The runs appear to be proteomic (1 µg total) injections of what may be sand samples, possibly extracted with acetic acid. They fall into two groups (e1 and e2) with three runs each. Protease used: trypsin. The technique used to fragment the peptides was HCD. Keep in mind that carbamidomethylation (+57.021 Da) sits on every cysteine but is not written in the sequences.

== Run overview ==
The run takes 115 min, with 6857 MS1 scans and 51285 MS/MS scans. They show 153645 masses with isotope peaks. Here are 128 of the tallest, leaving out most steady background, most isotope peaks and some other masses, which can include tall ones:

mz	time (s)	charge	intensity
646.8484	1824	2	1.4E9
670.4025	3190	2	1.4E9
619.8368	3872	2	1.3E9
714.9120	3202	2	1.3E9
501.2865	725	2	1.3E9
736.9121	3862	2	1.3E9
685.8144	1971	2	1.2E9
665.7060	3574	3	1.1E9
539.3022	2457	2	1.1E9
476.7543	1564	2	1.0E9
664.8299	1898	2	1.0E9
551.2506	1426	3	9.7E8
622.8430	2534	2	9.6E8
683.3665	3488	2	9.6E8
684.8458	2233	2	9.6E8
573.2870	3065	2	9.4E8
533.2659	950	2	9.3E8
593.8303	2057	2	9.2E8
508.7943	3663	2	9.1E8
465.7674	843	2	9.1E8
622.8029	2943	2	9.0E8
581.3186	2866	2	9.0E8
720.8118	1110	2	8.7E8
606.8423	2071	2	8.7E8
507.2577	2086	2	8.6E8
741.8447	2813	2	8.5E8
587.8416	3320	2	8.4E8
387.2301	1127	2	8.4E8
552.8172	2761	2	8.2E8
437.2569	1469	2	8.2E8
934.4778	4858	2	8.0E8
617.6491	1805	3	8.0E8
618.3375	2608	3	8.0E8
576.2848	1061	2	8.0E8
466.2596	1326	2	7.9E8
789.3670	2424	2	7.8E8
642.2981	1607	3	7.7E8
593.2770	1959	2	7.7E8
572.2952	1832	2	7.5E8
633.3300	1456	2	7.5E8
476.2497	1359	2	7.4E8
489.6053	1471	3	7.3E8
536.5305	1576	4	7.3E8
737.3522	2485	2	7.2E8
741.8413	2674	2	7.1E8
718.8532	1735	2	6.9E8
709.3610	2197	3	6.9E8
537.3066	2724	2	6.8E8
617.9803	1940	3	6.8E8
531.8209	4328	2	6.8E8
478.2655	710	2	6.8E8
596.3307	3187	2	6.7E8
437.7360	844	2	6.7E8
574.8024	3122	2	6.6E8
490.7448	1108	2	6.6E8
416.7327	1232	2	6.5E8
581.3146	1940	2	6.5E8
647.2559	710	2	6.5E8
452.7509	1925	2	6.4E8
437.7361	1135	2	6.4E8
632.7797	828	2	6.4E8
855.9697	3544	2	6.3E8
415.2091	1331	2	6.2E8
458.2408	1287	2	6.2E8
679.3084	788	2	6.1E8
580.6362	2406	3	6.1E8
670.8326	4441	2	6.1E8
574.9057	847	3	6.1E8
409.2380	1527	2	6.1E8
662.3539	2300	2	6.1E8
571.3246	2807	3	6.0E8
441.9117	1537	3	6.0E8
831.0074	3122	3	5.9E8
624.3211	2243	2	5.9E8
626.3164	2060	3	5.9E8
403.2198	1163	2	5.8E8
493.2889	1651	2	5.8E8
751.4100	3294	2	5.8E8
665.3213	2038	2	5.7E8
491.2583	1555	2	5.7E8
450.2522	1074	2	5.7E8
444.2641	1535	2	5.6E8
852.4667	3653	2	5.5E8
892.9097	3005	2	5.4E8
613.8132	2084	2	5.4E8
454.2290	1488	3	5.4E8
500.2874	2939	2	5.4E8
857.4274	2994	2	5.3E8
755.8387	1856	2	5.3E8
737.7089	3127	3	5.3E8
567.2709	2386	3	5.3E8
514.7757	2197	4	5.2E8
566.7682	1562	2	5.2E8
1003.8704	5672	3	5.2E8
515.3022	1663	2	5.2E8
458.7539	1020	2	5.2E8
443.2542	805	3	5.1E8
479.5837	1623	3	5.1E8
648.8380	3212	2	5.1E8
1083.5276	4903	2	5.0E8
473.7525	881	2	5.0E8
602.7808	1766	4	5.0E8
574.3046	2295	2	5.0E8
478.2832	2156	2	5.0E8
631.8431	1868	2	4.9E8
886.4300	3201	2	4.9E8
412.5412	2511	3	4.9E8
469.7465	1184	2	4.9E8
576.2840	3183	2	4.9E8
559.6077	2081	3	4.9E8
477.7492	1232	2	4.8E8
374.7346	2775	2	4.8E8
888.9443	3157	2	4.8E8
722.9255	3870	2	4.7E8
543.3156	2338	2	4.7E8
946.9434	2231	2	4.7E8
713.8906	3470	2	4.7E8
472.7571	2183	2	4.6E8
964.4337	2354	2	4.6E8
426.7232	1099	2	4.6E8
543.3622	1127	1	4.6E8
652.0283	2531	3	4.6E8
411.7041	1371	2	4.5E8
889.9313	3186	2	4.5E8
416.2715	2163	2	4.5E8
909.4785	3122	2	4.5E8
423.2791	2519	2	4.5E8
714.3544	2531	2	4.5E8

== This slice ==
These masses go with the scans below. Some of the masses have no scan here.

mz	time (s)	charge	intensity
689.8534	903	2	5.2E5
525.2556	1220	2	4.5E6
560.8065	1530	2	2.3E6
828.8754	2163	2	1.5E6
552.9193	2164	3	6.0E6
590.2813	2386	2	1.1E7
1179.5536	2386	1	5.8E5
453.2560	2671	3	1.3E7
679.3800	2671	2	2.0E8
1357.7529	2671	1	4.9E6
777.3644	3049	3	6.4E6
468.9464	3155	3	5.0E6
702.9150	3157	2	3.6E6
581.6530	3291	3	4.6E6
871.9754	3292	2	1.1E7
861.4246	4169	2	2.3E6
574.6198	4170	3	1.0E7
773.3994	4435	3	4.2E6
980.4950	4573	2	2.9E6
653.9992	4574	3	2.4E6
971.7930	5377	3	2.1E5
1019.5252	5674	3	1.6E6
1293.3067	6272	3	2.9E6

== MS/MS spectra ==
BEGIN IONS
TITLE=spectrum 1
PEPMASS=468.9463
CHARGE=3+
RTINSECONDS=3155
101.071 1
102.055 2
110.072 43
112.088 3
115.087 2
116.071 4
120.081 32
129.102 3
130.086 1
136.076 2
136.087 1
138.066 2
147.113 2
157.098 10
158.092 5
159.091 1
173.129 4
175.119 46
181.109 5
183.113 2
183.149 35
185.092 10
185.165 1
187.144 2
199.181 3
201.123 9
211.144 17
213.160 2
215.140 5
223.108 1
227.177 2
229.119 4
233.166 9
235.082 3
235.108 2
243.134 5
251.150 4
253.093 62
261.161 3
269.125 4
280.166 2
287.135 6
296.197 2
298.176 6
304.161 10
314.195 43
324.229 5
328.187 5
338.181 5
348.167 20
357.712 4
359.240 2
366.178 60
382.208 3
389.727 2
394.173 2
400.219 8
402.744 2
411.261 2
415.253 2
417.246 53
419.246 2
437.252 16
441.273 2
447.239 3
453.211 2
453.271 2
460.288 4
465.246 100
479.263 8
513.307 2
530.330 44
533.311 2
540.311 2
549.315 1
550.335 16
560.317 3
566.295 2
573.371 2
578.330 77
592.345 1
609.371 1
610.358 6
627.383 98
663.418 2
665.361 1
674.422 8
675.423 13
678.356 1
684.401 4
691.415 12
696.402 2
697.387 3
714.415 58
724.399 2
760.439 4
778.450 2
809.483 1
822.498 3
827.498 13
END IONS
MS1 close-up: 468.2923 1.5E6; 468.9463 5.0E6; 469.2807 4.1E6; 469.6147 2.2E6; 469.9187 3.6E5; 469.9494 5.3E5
Peak annotations:
ion	m/z
y(1) +R	175.12
y(2) +E	304.16
y(3) +L	417.25
y(4) +I	530.33
y(5) +P	627.38
y(5)++	314.20
y(6) +S	714.42
y(6)++	357.71
y(7) +I	827.50
b(2) +HD	253.09
b(3) +I	366.18
b(4) +V	465.25
b(5) +I	578.33
b(6) +I	691.42
b(7) +S	778.45
b(7)++	389.73
y(1)-NH3	158.09
y(2)-NH3	287.14
y(3)-NH3	400.22
y(4)-NH3	513.31
y(5)-H2O	609.37
y(5)-NH3	610.36
y(6)-H2O	696.40
y(6)-NH3	697.39
y(7)-H2O	809.48
b(2)-H2O	235.08
b(3)-H2O	348.17
b(4)-H2O	447.24
b(5)-H2O	560.32
b(7)-H2O	760.44
a(3)	338.18
a(4)	437.25
a(5)	550.34
a(6)	663.42
int. SP-CO	157.10
int. IS-CO	173.13
int. IS-H2O	183.11
int. PI-CO	183.15
int. SP	185.09
int. IV-CO	185.17
int. II-CO	199.18
int. IS	201.12
int. PI	211.14
int. IV	213.16
int. LE-CO	215.14
int. II	227.18
int. DI	229.12
int. LE	243.13
int. ISP-H2O	280.17
int. ISP	298.18
int. PIL	324.23
int. DIV	328.19
int. IISP	411.26
int. DIVI	441.27
int. PILE	453.27
E immonium	102.06
H immonium	110.07
R-NH3 immonium	112.09
Shortlist: {"HDIVIISPILER": "almost certain, 99%"}
Looks chimeric with: LFTLTALR/2 at m/z 467.79, with b(2) 261.16, y(3) 359.24, y(4) 460.29, y(5) 573.37, y(6) 674.42

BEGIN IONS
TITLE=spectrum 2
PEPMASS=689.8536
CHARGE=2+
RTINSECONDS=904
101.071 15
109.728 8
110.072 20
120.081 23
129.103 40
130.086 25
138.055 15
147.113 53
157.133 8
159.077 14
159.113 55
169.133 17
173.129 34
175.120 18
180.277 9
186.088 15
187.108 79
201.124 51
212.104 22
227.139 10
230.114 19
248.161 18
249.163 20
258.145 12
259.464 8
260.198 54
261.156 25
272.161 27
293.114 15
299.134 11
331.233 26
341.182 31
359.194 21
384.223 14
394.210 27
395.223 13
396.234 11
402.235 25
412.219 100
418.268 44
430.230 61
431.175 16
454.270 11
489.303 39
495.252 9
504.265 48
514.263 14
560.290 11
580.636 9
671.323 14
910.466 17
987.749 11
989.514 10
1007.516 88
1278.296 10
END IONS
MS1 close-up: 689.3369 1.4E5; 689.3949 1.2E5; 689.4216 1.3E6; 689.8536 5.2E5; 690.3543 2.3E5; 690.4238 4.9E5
Peak annotations:
ion	m/z
y(1) +K	147.11
y(2) +T	248.16
y(4) +HE	514.26
y(8)	910.47
y(9) +P	1007.52
y(9)++	504.27
b(2) +SV	187.11
y(1)-H2O	129.10
y(1)-NH3	130.09
y(3)-H2O	359.19
y(9)-H2O	989.51
y(9)-H2O++	495.25
a(2)	159.11
Q immonium	101.07
H immonium	110.07
Shortlist: {"SVGQPPEGLHETK": "highly likely, 95%"}

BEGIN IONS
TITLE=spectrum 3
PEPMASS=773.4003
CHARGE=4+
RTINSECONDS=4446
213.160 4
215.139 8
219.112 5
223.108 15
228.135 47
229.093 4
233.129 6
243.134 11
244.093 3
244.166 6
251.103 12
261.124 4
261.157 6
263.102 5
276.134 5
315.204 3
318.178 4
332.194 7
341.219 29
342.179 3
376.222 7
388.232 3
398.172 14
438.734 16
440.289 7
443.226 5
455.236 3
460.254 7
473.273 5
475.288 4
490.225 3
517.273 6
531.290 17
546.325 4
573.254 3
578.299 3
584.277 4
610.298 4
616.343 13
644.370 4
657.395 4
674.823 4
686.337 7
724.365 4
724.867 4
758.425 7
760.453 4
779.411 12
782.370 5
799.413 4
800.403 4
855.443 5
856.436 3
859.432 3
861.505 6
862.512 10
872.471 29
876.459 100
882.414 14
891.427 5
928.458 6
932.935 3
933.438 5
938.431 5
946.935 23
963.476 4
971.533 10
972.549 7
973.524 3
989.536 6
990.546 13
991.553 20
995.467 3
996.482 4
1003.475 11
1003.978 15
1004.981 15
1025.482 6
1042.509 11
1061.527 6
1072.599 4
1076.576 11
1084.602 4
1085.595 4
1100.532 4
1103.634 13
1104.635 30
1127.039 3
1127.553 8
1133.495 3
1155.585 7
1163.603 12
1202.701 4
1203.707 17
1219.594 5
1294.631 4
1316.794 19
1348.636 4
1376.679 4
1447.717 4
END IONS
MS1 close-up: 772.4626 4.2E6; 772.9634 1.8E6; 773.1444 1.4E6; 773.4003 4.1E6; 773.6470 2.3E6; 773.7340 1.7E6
Peak annotations:
ion	m/z
y(2) +NK	261.16
y(3) +A	332.19
y(4) +Q	460.25
y(5) +A	531.29
y(6) +I	644.37
y(7) +N	758.43
y(8) +N	872.47
y(9) +V	971.53
y(10) +L	1084.60
b(2) +SY	251.10
b(3) +F	398.17
b(8)	963.48
b(9) +H	1100.53
b(11) +YL	1376.68
b(12) +A	1447.72
b(12)++	724.37
b(15)++ +SND	882.41
b(16)++ +E	946.94
b(17)++ +L	1003.48
y(4)-NH3	443.23
y(8)-NH3	855.44
b(16)-NH3++	938.43
a(2)	223.11
int. NNI	342.18
int. LLVN	440.29
b(12)++ M+1	724.87
b(17)++ M+1	1003.98
Shortlist: {"SYFFPHLAHYLASNDELLVNNIAQANK as its M+1 isotope": "highly likely, 90%"}

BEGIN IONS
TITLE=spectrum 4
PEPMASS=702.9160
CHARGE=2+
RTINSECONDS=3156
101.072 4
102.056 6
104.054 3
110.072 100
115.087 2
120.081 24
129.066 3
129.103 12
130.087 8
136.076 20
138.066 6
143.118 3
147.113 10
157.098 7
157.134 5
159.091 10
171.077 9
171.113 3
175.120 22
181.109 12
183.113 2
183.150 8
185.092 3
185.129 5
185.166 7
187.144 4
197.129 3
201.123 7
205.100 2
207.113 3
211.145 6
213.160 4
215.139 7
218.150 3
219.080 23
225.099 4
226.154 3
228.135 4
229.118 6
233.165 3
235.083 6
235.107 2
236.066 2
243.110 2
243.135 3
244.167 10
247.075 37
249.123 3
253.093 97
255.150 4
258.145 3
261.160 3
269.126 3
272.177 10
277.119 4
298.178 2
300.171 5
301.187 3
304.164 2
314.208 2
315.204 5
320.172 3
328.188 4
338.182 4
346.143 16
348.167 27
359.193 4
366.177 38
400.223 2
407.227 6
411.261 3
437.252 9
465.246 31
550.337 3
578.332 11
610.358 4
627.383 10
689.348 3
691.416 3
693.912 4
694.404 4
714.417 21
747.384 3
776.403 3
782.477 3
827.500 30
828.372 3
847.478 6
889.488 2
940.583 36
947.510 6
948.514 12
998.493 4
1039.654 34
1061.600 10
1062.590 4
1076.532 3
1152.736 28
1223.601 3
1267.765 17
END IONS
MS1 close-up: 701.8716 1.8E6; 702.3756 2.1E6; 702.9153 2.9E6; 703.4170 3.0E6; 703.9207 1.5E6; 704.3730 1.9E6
Same neutral mass as scan 1, at another charge and at about the same time. Shared peaks include scan 1's b(4), b(5), b(6), y(1), y(2), y(5), y(6) and y(7).
Peak annotations:
ion	m/z
y(1) +R	175.12
y(2) +E	304.16
y(5) +PIL	627.38
y(6) +S	714.42
y(7) +I	827.50
y(8) +I	940.58
y(9) +V	1039.65
y(10) +I	1152.74
y(11) +D	1267.77
b(2) +HD	253.09
b(3) +I	366.18
b(4) +V	465.25
b(5) +I	578.33
b(6) +I	691.42
y(3)-NH3	400.22
y(5)-NH3	610.36
b(2)-H2O	235.08
b(3)-H2O	348.17
a(2)	225.10
a(3)	338.18
a(4)	437.25
a(5)	550.34
precursor-H2O++	693.91
precursor-NH3++	694.40
int. SP-CO	157.10
int. IS-H2O	183.11
int. PI-CO	183.15
int. SP	185.09
int. IV-CO	185.17
int. IS	201.12
int. PI	211.15
int. IV	213.16
int. LE-CO	215.14
int. DI	229.12
int. LE	243.14
int. ISP	298.18
int. IIS	314.21
int. DIV	328.19
int. IISP	411.26
E immonium	102.06
H immonium	110.07
Shortlist: {"HDIVIISPILER": "almost certain, 99%"}

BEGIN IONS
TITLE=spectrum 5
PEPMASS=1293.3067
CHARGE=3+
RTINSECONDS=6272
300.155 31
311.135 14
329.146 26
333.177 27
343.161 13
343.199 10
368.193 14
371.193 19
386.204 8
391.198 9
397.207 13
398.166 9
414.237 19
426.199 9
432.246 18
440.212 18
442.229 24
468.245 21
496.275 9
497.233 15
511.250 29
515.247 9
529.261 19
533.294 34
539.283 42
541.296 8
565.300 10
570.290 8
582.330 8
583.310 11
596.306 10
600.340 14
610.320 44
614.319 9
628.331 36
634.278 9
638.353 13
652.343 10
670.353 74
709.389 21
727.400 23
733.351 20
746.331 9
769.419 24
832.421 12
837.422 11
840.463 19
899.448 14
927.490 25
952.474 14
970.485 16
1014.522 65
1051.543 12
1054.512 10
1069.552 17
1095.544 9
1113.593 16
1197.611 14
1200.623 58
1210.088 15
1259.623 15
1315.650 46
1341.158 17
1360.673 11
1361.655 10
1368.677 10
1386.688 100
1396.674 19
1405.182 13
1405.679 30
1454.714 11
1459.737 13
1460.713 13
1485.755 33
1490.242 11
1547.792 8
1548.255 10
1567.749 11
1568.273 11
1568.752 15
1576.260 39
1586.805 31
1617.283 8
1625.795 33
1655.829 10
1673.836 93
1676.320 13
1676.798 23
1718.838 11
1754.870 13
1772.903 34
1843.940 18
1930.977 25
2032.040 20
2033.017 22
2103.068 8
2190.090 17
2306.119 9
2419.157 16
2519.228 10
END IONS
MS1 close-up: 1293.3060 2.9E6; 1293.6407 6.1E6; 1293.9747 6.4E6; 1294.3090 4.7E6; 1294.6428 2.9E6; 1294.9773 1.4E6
Peak annotations:
ion	m/z
y(3) +GEK	333.18
y(4) +V	432.25
y(5) +T	533.29
y(6) +H	670.35
y(7) +V	769.42
y(8) +A	840.46
y(9) +S	927.49
y(10) +S	1014.52
y(11) +V	1113.59
y(12) +S	1200.62
y(13) +D	1315.65
y(14) +A	1386.69
y(15) +V	1485.76
y(16) +T	1586.81
y(17) +S	1673.84
y(17)++	837.42
y(18) +V	1772.90
y(19) +A	1843.94
y(20) +S	1930.98
y(22) +AT	2103.07
y(23) +S	2190.09
y(23)++	1095.54
y(25) +ND	2419.16
y(25)++	1210.09
y(26)++ +V	1259.62
y(27)++ +Y	1341.16
y(28)++ +Q	1405.18
y(29)++ +V	1454.71
y(30)++ +A	1490.24
y(32)++ +GD	1576.26
y(33)++ +V	1625.80
y(35)++ +SV	1718.84
b(3) +LEG	300.16
b(4) +A	371.19
b(5) +A	442.23
b(6) +S	529.26
b(7) +V	628.33
b(8) +V	727.40
b(10) +GD	899.45
b(11) +A	970.49
b(12) +V	1069.55
b(13) +Q	1197.61
b(14) +Y	1360.67
b(15) +V	1459.74
y(4)-H2O	414.24
y(6)-H2O	652.34
y(14)-H2O	1368.68
y(17)-H2O	1655.83
y(28)-NH3++	1396.67
y(32)-NH3++	1567.75
y(33)-NH3++	1617.28
b(6)-H2O	511.25
b(7)-H2O	610.32
b(8)-H2O	709.39
b(11)-H2O	952.47
b(12)-H2O	1051.54
a(4)	343.20
a(7)	600.34
int. VND	329.15
int. VGDA	343.16
int. VQY	391.20
y(28)++ M+1	1405.68
Shortlist: {"LEGAASVVGDAVQYVNDSATSAVSTVADSVSSAVHTVGEK": "almost certain, 99%"}

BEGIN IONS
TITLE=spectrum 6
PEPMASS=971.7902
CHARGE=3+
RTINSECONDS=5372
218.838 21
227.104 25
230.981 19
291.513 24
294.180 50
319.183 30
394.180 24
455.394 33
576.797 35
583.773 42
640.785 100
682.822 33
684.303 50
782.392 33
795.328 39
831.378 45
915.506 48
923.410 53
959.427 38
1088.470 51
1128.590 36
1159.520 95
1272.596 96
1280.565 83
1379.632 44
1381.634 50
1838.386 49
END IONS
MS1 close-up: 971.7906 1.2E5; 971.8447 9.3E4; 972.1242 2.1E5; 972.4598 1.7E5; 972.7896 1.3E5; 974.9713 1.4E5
Peak annotations:
ion	m/z
y(2) +FK	294.18
y(5) +CTE	684.30
y(6) +F	831.38
y(7) +Q	959.43
y(8) +E	1088.47
y(9) +A	1159.52
y(10) +L	1272.60
b(8)	923.41
b(11) +LED	1280.57
b(11)++	640.79
b(12) +V	1379.63
Shortlist: {"ALHCPTDQLEDVYVLAEQFCTEFK": "highly likely, 90%"}

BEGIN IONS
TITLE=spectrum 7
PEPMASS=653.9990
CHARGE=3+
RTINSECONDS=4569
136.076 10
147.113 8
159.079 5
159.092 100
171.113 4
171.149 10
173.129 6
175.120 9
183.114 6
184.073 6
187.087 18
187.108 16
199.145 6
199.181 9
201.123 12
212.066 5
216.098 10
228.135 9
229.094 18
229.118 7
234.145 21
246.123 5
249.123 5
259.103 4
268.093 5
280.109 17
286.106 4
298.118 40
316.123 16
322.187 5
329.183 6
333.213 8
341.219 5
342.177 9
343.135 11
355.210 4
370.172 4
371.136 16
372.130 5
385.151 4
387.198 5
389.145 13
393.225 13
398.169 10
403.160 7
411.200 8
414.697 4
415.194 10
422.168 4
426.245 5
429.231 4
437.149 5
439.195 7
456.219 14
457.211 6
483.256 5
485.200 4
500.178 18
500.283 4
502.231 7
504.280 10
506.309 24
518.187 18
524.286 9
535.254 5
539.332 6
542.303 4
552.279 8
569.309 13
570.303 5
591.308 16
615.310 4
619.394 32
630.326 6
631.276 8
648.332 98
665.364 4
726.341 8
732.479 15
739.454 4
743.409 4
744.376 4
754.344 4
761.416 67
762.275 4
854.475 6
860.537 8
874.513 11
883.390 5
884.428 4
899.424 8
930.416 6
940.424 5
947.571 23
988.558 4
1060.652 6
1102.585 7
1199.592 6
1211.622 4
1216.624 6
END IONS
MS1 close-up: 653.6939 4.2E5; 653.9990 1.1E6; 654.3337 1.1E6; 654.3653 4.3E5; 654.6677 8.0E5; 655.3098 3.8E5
Peak annotations:
ion	m/z
y(1) +K	147.11
y(2) +S	234.15
y(3) +V	333.21
y(5) +GN	504.28
y(6) +S	591.31
y(7) +G	648.33
y(8) +I	761.42
y(9) +L	874.51
y(10) +N	988.56
y(11) +N	1102.59
y(12) +N	1216.62
y(13)++ +I	665.36
b(3) +[+42.0106]-SWS	403.16
b(4) +D	518.19
b(5) +I	631.28
b(10)	1199.59
y(7)-H2O	630.33
y(8)-H2O	743.41
y(8)-NH3	744.38
b(2)-H2O	298.12
b(3)-H2O	385.15
b(4)-H2O	500.18
b(6)-H2O	726.34
int. IG	171.11
int. VS	187.11
int. DI-CO	201.12
int. IN	228.14
int. NN	229.09
int. DI	229.12
int. SGN	259.10
int. GSGN	316.12
int. IIN	341.22
int. INN	342.18
int. NNN	343.14
int. WSD-H2O	371.14
int. WSD	389.15
int. SDII	429.23
int. INNN	456.22
int. WSDI	502.23
W immonium	159.09
Shortlist: {"[+42.0106]-SWSDIINNNLIGSGNVSK": "almost certain, 99%"}
Looks chimeric with: VVSQENNGAISQLILAFR/3 at m/z 653.70, with y(1) 175.12, b(2) 199.15, y(2) 322.19, y(3) 393.23, y(4) 506.31, y(5) 619.39, y(6) 732.48, y(7) 860.54, b(9) 899.42, y(8) 947.57, y(9) 1060.65

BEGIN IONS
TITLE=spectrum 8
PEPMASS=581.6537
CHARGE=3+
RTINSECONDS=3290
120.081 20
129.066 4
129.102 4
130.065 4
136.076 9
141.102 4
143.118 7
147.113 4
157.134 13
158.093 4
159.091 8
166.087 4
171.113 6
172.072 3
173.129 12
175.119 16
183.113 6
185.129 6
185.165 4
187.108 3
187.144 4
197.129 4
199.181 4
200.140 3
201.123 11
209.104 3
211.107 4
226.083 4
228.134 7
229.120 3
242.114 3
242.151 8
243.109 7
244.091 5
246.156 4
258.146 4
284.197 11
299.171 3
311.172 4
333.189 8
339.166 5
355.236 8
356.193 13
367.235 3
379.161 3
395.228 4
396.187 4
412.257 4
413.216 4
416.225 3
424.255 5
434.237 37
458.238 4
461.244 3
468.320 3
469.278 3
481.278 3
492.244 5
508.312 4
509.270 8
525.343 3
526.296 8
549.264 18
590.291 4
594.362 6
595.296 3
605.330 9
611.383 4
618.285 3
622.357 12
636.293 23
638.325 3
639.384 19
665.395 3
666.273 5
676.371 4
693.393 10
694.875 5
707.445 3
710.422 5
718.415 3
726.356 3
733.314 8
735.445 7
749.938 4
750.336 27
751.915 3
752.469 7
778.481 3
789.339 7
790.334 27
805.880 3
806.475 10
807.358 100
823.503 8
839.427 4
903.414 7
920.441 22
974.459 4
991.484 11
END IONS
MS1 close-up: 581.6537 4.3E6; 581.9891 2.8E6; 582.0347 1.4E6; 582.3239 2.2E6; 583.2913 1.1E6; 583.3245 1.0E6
Peak annotations:
ion	m/z
y(1) +R	175.12
y(2) +A	246.16
y(3) +S	333.19
y(4) +T	434.24
y(5) +D	549.26
y(6) +S	636.29
y(7) +N	750.34
y(8) +G	807.36
y(9) +I	920.44
y(10) +A	991.48
b(2) +LN	228.13
b(3) +Q	356.19
b(4) +L	469.28
b(5) +G	526.30
b(6) +L	639.38
b(7) +L	752.47
b(8) +A	823.50
y(1)-NH3	158.09
y(4)-H2O	416.23
y(6)-H2O	618.29
y(7)-NH3	733.31
y(8)-H2O	789.34
y(8)-NH3	790.33
y(9)-NH3	903.41
y(10)-NH3	974.46
b(2)-NH3	211.11
b(3)-NH3	339.17
b(5)-NH3	509.27
b(6)-NH3	622.36
b(7)-NH3	735.45
b(8)-NH3	806.48
a(2)	200.14
int. LG-CO	143.12
int. LA-CO	157.13
int. LG	171.11
int. GN	172.07
int. LA	185.13
int. QL	242.15
int. NQ	243.11
int. LGL	284.20
int. QLG	299.17
int. GLLA	355.24
int. QLGL	412.26
int. NQLG	413.22
Shortlist: {"LNQLGLLAIGNSDTSAR": "almost certain, 99%"}

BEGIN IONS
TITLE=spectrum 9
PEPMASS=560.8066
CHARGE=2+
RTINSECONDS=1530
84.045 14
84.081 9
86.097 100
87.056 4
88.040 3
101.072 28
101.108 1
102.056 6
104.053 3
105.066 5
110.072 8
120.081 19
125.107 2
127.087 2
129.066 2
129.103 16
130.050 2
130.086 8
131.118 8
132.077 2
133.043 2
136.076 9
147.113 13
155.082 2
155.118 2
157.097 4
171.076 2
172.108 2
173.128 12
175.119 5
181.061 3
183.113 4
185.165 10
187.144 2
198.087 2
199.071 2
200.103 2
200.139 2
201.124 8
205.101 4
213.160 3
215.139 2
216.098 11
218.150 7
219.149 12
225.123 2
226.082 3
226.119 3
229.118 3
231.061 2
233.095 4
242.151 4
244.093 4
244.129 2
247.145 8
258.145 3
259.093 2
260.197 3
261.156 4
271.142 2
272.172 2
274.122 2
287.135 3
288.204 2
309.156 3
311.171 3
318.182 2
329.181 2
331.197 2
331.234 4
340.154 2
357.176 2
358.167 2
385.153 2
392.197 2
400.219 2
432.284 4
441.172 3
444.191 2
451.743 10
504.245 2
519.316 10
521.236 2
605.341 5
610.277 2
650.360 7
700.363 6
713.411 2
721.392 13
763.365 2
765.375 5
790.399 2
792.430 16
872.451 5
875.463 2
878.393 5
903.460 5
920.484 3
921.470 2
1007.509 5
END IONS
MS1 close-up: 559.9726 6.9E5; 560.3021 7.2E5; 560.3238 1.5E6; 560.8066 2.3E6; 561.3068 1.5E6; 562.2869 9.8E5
Peak annotations:
ion	m/z
y(1) +K	147.11
y(2) +A	218.15
y(3) +L	331.23
y(4) +T	432.28
y(5) +S	519.32
y(6) +M	650.36
y(7) +A	721.39
y(8) +A	792.43
y(9) +Q	920.48
b(2) +LS	201.12
b(3) +Q	329.18
b(4) +A	400.22
b(9)	903.46
y(1)-H2O	129.10
y(1)-NH3	130.09
y(2)-H2O	200.14
y(9)-H2O++	451.74
b(2)-H2O	183.11
b(3)-H2O	311.17
a(2)	173.13
a(9)	875.46
int. QA-CO	172.11
int. TL-CO	187.14
int. SQ-H2O	198.09
int. QA	200.10
int. TL	215.14
int. SQ	216.10
int. QAA	271.14
int. AAM	274.12
int. SQA	287.14
Q-NH3 immonium	84.05
K-NH3 immonium	84.08
L/I immonium	86.10
Q immonium	101.07
K immonium	101.11
M immonium	104.05
Shortlist: {"LSQAAMSTLAK": "almost certain, 99%"}

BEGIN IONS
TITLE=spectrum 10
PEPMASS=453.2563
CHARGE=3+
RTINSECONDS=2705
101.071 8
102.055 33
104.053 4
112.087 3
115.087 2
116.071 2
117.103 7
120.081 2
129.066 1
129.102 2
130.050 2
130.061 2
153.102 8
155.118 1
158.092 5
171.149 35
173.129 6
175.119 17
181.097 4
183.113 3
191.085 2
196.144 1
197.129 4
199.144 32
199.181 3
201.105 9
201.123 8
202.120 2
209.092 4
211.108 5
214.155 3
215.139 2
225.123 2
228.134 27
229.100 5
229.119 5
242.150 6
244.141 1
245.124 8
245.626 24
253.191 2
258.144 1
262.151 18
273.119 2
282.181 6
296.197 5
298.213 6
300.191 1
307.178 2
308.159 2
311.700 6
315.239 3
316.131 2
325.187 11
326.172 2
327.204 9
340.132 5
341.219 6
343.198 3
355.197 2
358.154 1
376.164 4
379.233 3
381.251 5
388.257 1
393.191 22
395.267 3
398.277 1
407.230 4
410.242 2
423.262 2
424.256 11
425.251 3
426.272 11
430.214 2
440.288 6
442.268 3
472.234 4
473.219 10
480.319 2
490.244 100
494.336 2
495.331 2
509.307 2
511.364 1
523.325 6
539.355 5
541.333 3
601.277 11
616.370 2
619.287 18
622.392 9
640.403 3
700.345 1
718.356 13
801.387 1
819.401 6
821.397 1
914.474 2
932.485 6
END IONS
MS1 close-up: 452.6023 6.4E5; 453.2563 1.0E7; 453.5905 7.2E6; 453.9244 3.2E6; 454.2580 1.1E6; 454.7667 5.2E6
Peak annotations:
ion	m/z
y(1) +R	175.12
y(2) +S	262.15
y(3) +M	393.19
y(4) +P	490.24
y(4)++	245.63
y(5) +E	619.29
y(6) +V	718.36
y(7) +T	819.40
y(8) +L	932.49
b(2) +VV	199.14
b(3) +V	298.21
b(4) +Q	426.27
b(5) +L	539.36
b(6) +T	640.40
y(1)-NH3	158.09
y(2)-H2O	244.14
y(2)-NH3	245.12
y(3)-NH3	376.16
y(4)-H2O	472.23
y(4)-NH3	473.22
y(5)-H2O	601.28
y(6)-H2O	700.35
y(7)-H2O	801.39
y(8)-H2O	914.47
b(6)-H2O	622.39
a(2)	171.15
a(4)	398.28
a(5)	511.36
int. TV-CO	173.13
int. TV-H2O	183.11
int. LT-H2O	197.13
int. PM-CO	201.11
int. TV	201.12
int. VE-H2O	211.11
int. QL-CO	214.16
int. LT	215.14
int. VQ	228.13
int. PM	229.10
int. VE	229.12
int. QL	242.15
int. VEP-H2O	308.16
int. PMS	316.13
int. QLT-H2O	325.19
int. VEP	326.17
int. VVQ	327.20
int. VQL	341.22
int. QLT	343.20
int. VVQL	440.29
int. VQLT	442.27
Q immonium	101.07
E immonium	102.06
M immonium	104.05
R-NH3 immonium	112.09
Shortlist: {"VVVQLTVEPMSR": "almost certain, 99%"}

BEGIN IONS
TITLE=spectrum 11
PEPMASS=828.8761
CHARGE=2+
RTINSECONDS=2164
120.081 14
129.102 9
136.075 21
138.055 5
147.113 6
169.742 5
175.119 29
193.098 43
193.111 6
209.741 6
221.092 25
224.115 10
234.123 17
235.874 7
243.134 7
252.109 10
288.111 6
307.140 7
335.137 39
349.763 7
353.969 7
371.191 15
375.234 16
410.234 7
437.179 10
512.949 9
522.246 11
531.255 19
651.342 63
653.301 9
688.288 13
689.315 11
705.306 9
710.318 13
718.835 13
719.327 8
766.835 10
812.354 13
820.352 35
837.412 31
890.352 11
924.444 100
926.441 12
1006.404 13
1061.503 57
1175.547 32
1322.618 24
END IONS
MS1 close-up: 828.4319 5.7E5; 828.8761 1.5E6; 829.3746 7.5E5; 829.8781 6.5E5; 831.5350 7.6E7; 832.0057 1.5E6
Peak annotations:
ion	m/z
y(1) +R	175.12
y(3) +TV	375.23
y(5) +FE	651.34
y(7) +AD	837.41
y(8) +S	924.44
y(9) +H	1061.50
y(9)++	531.26
y(10) +N	1175.55
y(11) +F	1322.62
y(12)++ +N	718.84
b(2) +GY	221.09
b(3) +N	335.14
b(9)	1006.40
y(9)-H2O++	522.25
y(11)-NH3++	653.30
y(12)-NH3++	710.32
a(2)	193.10
a(3)	307.14
int. NH-CO	224.12
int. NH	252.11
F immonium	120.08
Y immonium	136.08
Shortlist: {"GYNFNHSADFETVR": "almost certain, 99%"}

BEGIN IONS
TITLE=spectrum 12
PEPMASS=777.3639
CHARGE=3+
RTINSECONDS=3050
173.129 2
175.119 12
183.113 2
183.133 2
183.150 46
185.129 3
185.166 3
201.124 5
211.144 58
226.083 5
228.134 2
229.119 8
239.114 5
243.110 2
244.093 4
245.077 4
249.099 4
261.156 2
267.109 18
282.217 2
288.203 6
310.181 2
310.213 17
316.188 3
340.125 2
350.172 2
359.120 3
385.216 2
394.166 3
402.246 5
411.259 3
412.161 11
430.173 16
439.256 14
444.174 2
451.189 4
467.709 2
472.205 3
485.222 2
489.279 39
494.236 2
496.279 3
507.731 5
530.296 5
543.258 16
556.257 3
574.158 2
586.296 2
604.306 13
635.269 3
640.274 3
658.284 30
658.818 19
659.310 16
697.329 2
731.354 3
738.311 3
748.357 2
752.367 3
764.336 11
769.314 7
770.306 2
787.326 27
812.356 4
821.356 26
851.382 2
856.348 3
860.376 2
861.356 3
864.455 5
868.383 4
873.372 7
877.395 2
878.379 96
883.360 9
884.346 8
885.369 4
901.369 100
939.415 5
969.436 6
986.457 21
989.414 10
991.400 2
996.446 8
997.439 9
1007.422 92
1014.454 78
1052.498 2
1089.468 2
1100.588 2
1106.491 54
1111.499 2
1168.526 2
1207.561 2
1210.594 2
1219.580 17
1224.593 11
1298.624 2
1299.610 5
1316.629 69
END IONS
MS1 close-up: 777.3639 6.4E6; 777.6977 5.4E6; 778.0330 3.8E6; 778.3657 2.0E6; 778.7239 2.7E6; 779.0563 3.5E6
Peak annotations:
ion	m/z
y(1) +R	175.12
y(2) +L	288.20
y(3) +N	402.25
y(4) +S	489.28
y(5) +D	604.31
y(6) +C	764.34
y(7) +G	821.36
y(8) +G	878.38
y(9) +E	1007.42
y(10) +V	1106.49
y(11) +L	1219.58
y(12) +P	1316.63
y(12)++	658.82
b(2) +HE	267.11
b(3) +Y	430.17
b(4) +L	543.26
b(5) +D	658.28
b(6) +E	787.33
b(6)++	394.17
b(7) +N	901.37
b(7)++	451.19
b(8) +I	1014.45
b(8)++	507.73
b(9) +P	1111.50
b(9)++	556.26
b(10) +L	1224.59
y(3)-NH3	385.22
y(5)-H2O	586.30
y(8)-H2O	860.38
y(8)-NH3	861.36
y(9)-H2O	989.41
y(10)-NH3	1089.47
y(12)-H2O	1298.62
y(12)-NH3	1299.61
b(2)-H2O	249.10
b(3)-H2O	412.16
b(5)-H2O	640.27
b(6)-H2O	769.31
b(7)-H2O	883.36
b(7)-NH3	884.35
b(8)-H2O	996.45
b(10)-NH3	1207.56
a(2)	239.11
a(7)	873.37
a(8)	986.46
int. IP-CO	183.15
int. LD-CO	201.12
int. IP	211.14
int. EN-H2O	226.08
int. NI	228.13
int. LD	229.12
int. EN	244.09
int. DE	245.08
int. PLV	310.21
int. DEN	359.12
int. PLVE	439.26
int. LDEN	472.21
int. PLVEG	496.28
Shortlist: {"HEYLDENIPLVEGGCDSNLR": "almost certain, 99%"}

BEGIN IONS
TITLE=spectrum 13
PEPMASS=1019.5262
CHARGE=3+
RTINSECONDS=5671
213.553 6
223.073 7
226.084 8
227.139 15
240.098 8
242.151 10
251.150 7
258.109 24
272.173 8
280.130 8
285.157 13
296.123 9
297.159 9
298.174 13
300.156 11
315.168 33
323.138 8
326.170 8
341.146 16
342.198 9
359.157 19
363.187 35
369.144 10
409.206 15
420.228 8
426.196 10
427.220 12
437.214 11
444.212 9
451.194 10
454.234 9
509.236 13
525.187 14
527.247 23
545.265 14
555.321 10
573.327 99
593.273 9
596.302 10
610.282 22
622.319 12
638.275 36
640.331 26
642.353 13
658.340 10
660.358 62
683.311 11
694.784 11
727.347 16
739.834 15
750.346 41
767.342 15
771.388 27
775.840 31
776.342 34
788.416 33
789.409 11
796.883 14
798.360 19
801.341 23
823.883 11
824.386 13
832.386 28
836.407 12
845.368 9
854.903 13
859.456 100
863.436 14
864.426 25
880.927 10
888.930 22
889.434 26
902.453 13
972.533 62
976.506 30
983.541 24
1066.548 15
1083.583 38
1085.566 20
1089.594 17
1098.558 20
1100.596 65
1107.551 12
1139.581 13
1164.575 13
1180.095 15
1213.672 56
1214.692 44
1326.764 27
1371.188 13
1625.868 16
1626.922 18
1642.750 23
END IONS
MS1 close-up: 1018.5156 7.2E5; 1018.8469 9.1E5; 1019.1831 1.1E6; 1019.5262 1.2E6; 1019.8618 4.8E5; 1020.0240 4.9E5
Peak annotations: -
Shortlist: not identified

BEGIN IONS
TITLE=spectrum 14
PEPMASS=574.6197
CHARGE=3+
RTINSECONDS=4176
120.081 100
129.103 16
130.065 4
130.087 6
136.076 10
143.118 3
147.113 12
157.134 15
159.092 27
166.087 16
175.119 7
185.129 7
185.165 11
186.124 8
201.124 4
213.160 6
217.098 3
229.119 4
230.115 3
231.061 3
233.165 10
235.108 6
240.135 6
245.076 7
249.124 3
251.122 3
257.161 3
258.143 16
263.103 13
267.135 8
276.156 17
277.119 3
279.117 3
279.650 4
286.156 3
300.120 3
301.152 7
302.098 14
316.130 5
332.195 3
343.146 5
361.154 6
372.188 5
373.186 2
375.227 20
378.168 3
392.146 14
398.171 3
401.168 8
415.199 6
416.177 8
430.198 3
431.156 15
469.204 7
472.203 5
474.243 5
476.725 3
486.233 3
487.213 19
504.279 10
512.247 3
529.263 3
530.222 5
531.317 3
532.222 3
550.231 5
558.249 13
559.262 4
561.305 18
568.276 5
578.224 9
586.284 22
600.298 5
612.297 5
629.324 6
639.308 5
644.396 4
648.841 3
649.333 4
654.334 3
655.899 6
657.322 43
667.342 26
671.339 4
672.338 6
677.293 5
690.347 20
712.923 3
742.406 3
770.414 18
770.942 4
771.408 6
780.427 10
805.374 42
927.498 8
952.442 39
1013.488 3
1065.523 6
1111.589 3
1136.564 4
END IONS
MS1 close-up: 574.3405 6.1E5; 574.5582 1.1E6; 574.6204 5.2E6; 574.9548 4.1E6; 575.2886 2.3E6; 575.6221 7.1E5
Peak annotations:
ion	m/z
y(1) +K	147.11
y(2) +E	276.16
y(3) +V	375.23
y(4) +W	561.31
y(5) +E	690.35
y(6) +D	805.37
y(7) +F	952.44
y(7)++	476.73
y(8) +L	1065.52
y(9) +A	1136.56
b(2) +GK	186.12
b(3) +D	301.15
b(4) +D	416.18
b(5) +A	487.21
b(6) +V	586.28
b(7) +A	657.32
y(1)-H2O	129.10
y(1)-NH3	130.09
y(2)-H2O	258.14
y(5)-H2O	672.34
b(4)-H2O	398.17
b(5)-H2O	469.20
b(5)-H2O++	235.11
b(6)-H2O	568.28
b(7)-H2O	639.31
a(7)	629.32
int. AL-CO	157.13
int. AL	185.13
int. VE-CO	201.12
int. VE	229.12
int. DD	231.06
int. DE	245.08
int. FD	263.10
int. WV	286.16
int. DDA	302.10
int. EW	316.13
int. ALF	332.20
int. FDE	392.15
int. DDAV	401.17
int. EWV	415.20
int. DEW	431.16
int. DEWV	530.22
int. FDEW	578.22
F immonium	120.08
W immonium	159.09
Shortlist: {"GKDDAVALFDEWVEK": "almost certain, 99%"}

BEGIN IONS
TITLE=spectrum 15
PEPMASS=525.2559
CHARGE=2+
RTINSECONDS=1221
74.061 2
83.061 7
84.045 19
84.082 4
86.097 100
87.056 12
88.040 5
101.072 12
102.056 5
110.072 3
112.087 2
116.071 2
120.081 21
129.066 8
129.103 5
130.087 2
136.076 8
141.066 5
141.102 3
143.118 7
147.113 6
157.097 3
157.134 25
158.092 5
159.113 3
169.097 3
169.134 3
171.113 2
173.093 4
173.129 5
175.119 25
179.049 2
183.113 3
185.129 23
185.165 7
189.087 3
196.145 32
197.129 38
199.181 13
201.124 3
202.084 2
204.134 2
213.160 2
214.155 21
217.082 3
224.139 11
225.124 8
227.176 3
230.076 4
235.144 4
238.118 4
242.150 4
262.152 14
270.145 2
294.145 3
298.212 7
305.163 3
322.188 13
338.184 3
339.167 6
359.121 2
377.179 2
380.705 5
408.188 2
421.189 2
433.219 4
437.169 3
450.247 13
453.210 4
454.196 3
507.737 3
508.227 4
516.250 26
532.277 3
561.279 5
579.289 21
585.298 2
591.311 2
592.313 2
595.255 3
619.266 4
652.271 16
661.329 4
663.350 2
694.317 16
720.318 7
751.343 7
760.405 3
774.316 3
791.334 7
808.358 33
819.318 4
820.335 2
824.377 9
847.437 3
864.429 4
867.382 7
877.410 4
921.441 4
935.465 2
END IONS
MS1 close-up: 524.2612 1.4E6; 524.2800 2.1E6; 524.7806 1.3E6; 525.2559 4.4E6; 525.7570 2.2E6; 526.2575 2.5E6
Peak annotations:
ion	m/z
y(1) +R	175.12
y(2) +F	322.19
y(3) +Q	450.25
y(4) +E	579.29
y(5) +D	694.32
y(6) +N	808.36
y(7) +L	921.44
b(2) +QL	242.15
y(1)-NH3	158.09
y(2)-NH3	305.16
y(3)-NH3	433.22
y(4)-H2O	561.28
y(6)-NH3	791.33
b(2)-H2O	224.14
b(2)-NH3	225.12
b(3)-H2O	338.18
b(3)-NH3	339.17
b(4)-H2O	453.21
b(4)-NH3	454.20
a(1)	101.07
a(2)	214.16
precursor-H2O++	516.25
int. ND-CO	202.08
int. ND	230.08
int. NDE	359.12
E-H2O immonium	84.05
L/I immonium	86.10
N immonium	87.06
D immonium	88.04
E immonium	102.06
R-NH3 immonium	112.09
F immonium	120.08
Shortlist: {"QLNDEQFR": "almost certain, 99%"}

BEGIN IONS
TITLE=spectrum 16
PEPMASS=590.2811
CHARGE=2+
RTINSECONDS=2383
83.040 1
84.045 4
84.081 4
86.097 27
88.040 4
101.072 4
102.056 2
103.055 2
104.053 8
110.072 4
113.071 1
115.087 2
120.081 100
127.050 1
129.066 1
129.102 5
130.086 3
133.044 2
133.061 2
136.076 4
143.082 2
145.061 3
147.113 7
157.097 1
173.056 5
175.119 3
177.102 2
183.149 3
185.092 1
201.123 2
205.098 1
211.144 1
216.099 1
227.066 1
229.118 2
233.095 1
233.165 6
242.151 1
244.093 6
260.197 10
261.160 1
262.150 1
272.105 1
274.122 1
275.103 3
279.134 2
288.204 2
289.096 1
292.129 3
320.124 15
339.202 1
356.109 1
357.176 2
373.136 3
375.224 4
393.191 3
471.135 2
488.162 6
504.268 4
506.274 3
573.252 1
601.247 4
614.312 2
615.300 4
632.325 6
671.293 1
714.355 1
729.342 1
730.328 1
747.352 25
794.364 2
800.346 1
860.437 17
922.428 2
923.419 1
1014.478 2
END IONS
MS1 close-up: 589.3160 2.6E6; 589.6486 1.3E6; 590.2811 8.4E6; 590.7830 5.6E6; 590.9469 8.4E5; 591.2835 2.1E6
Peak annotations:
ion	m/z
y(1) +K	147.11
y(2) +L	260.20
y(3) +D	375.22
y(4) +E	504.27
y(5) +Q	632.33
y(6) +D	747.35
y(7) +I	860.44
b(2) +DG	173.06
b(3) +F	320.12
y(1)-H2O	129.10
y(1)-NH3	130.09
y(5)-H2O	614.31
y(5)-NH3	615.30
y(6)-H2O	729.34
y(6)-NH3	730.33
a(1)	88.04
a(2)	145.06
a(3)	292.13
int. GF-CO	177.10
int. ID-CO	201.12
int. GF	205.10
int. DQ-CO	216.10
int. ID	229.12
int. FI-CO	233.17
int. DQ	244.09
int. FI	261.16
int. IDQ	357.18
int. DQE	373.14
int. DQED	488.16
E-H2O immonium	84.05
K-NH3 immonium	84.08
L/I immonium	86.10
Q immonium	101.07
E immonium	102.06
F immonium	120.08
Shortlist: {"DGFIDQEDLK": "almost certain, 99%"}

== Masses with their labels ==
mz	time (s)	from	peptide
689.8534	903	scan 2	SVGQPPEGLHETK
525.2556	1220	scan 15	QLNDEQFR
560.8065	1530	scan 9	LSQAAMSTLAK
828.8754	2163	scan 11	GYNFNHSADFETVR
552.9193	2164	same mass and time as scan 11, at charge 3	GYNFNHSADFETVR
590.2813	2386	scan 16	DGFIDQEDLK
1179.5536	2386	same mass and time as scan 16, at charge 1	DGFIDQEDLK
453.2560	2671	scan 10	VVVQLTVEPMSR
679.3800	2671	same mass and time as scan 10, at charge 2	VVVQLTVEPMSR
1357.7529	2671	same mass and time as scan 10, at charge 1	VVVQLTVEPMSR
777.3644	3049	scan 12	HEYLDENIPLVEGGCDSNLR
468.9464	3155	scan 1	HDIVIISPILER
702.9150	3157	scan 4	HDIVIISPILER
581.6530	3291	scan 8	LNQLGLLAIGNSDTSAR
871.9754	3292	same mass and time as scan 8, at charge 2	LNQLGLLAIGNSDTSAR
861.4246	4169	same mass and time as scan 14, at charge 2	GKDDAVALFDEWVEK
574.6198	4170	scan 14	GKDDAVALFDEWVEK
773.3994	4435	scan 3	SYFFPHLAHYLASNDELLVNNIAQANK as its M+1 isotope
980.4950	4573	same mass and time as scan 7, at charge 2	[+42.0106]-SWSDIINNNLIGSGNVSK
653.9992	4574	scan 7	[+42.0106]-SWSDIINNNLIGSGNVSK
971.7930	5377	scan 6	ALHCPTDQLEDVYVLAEQFCTEFK
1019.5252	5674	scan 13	not assigned
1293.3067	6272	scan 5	LEGAASVVGDAVQYVNDSATSAVSTVADSVSSAVHTVGEK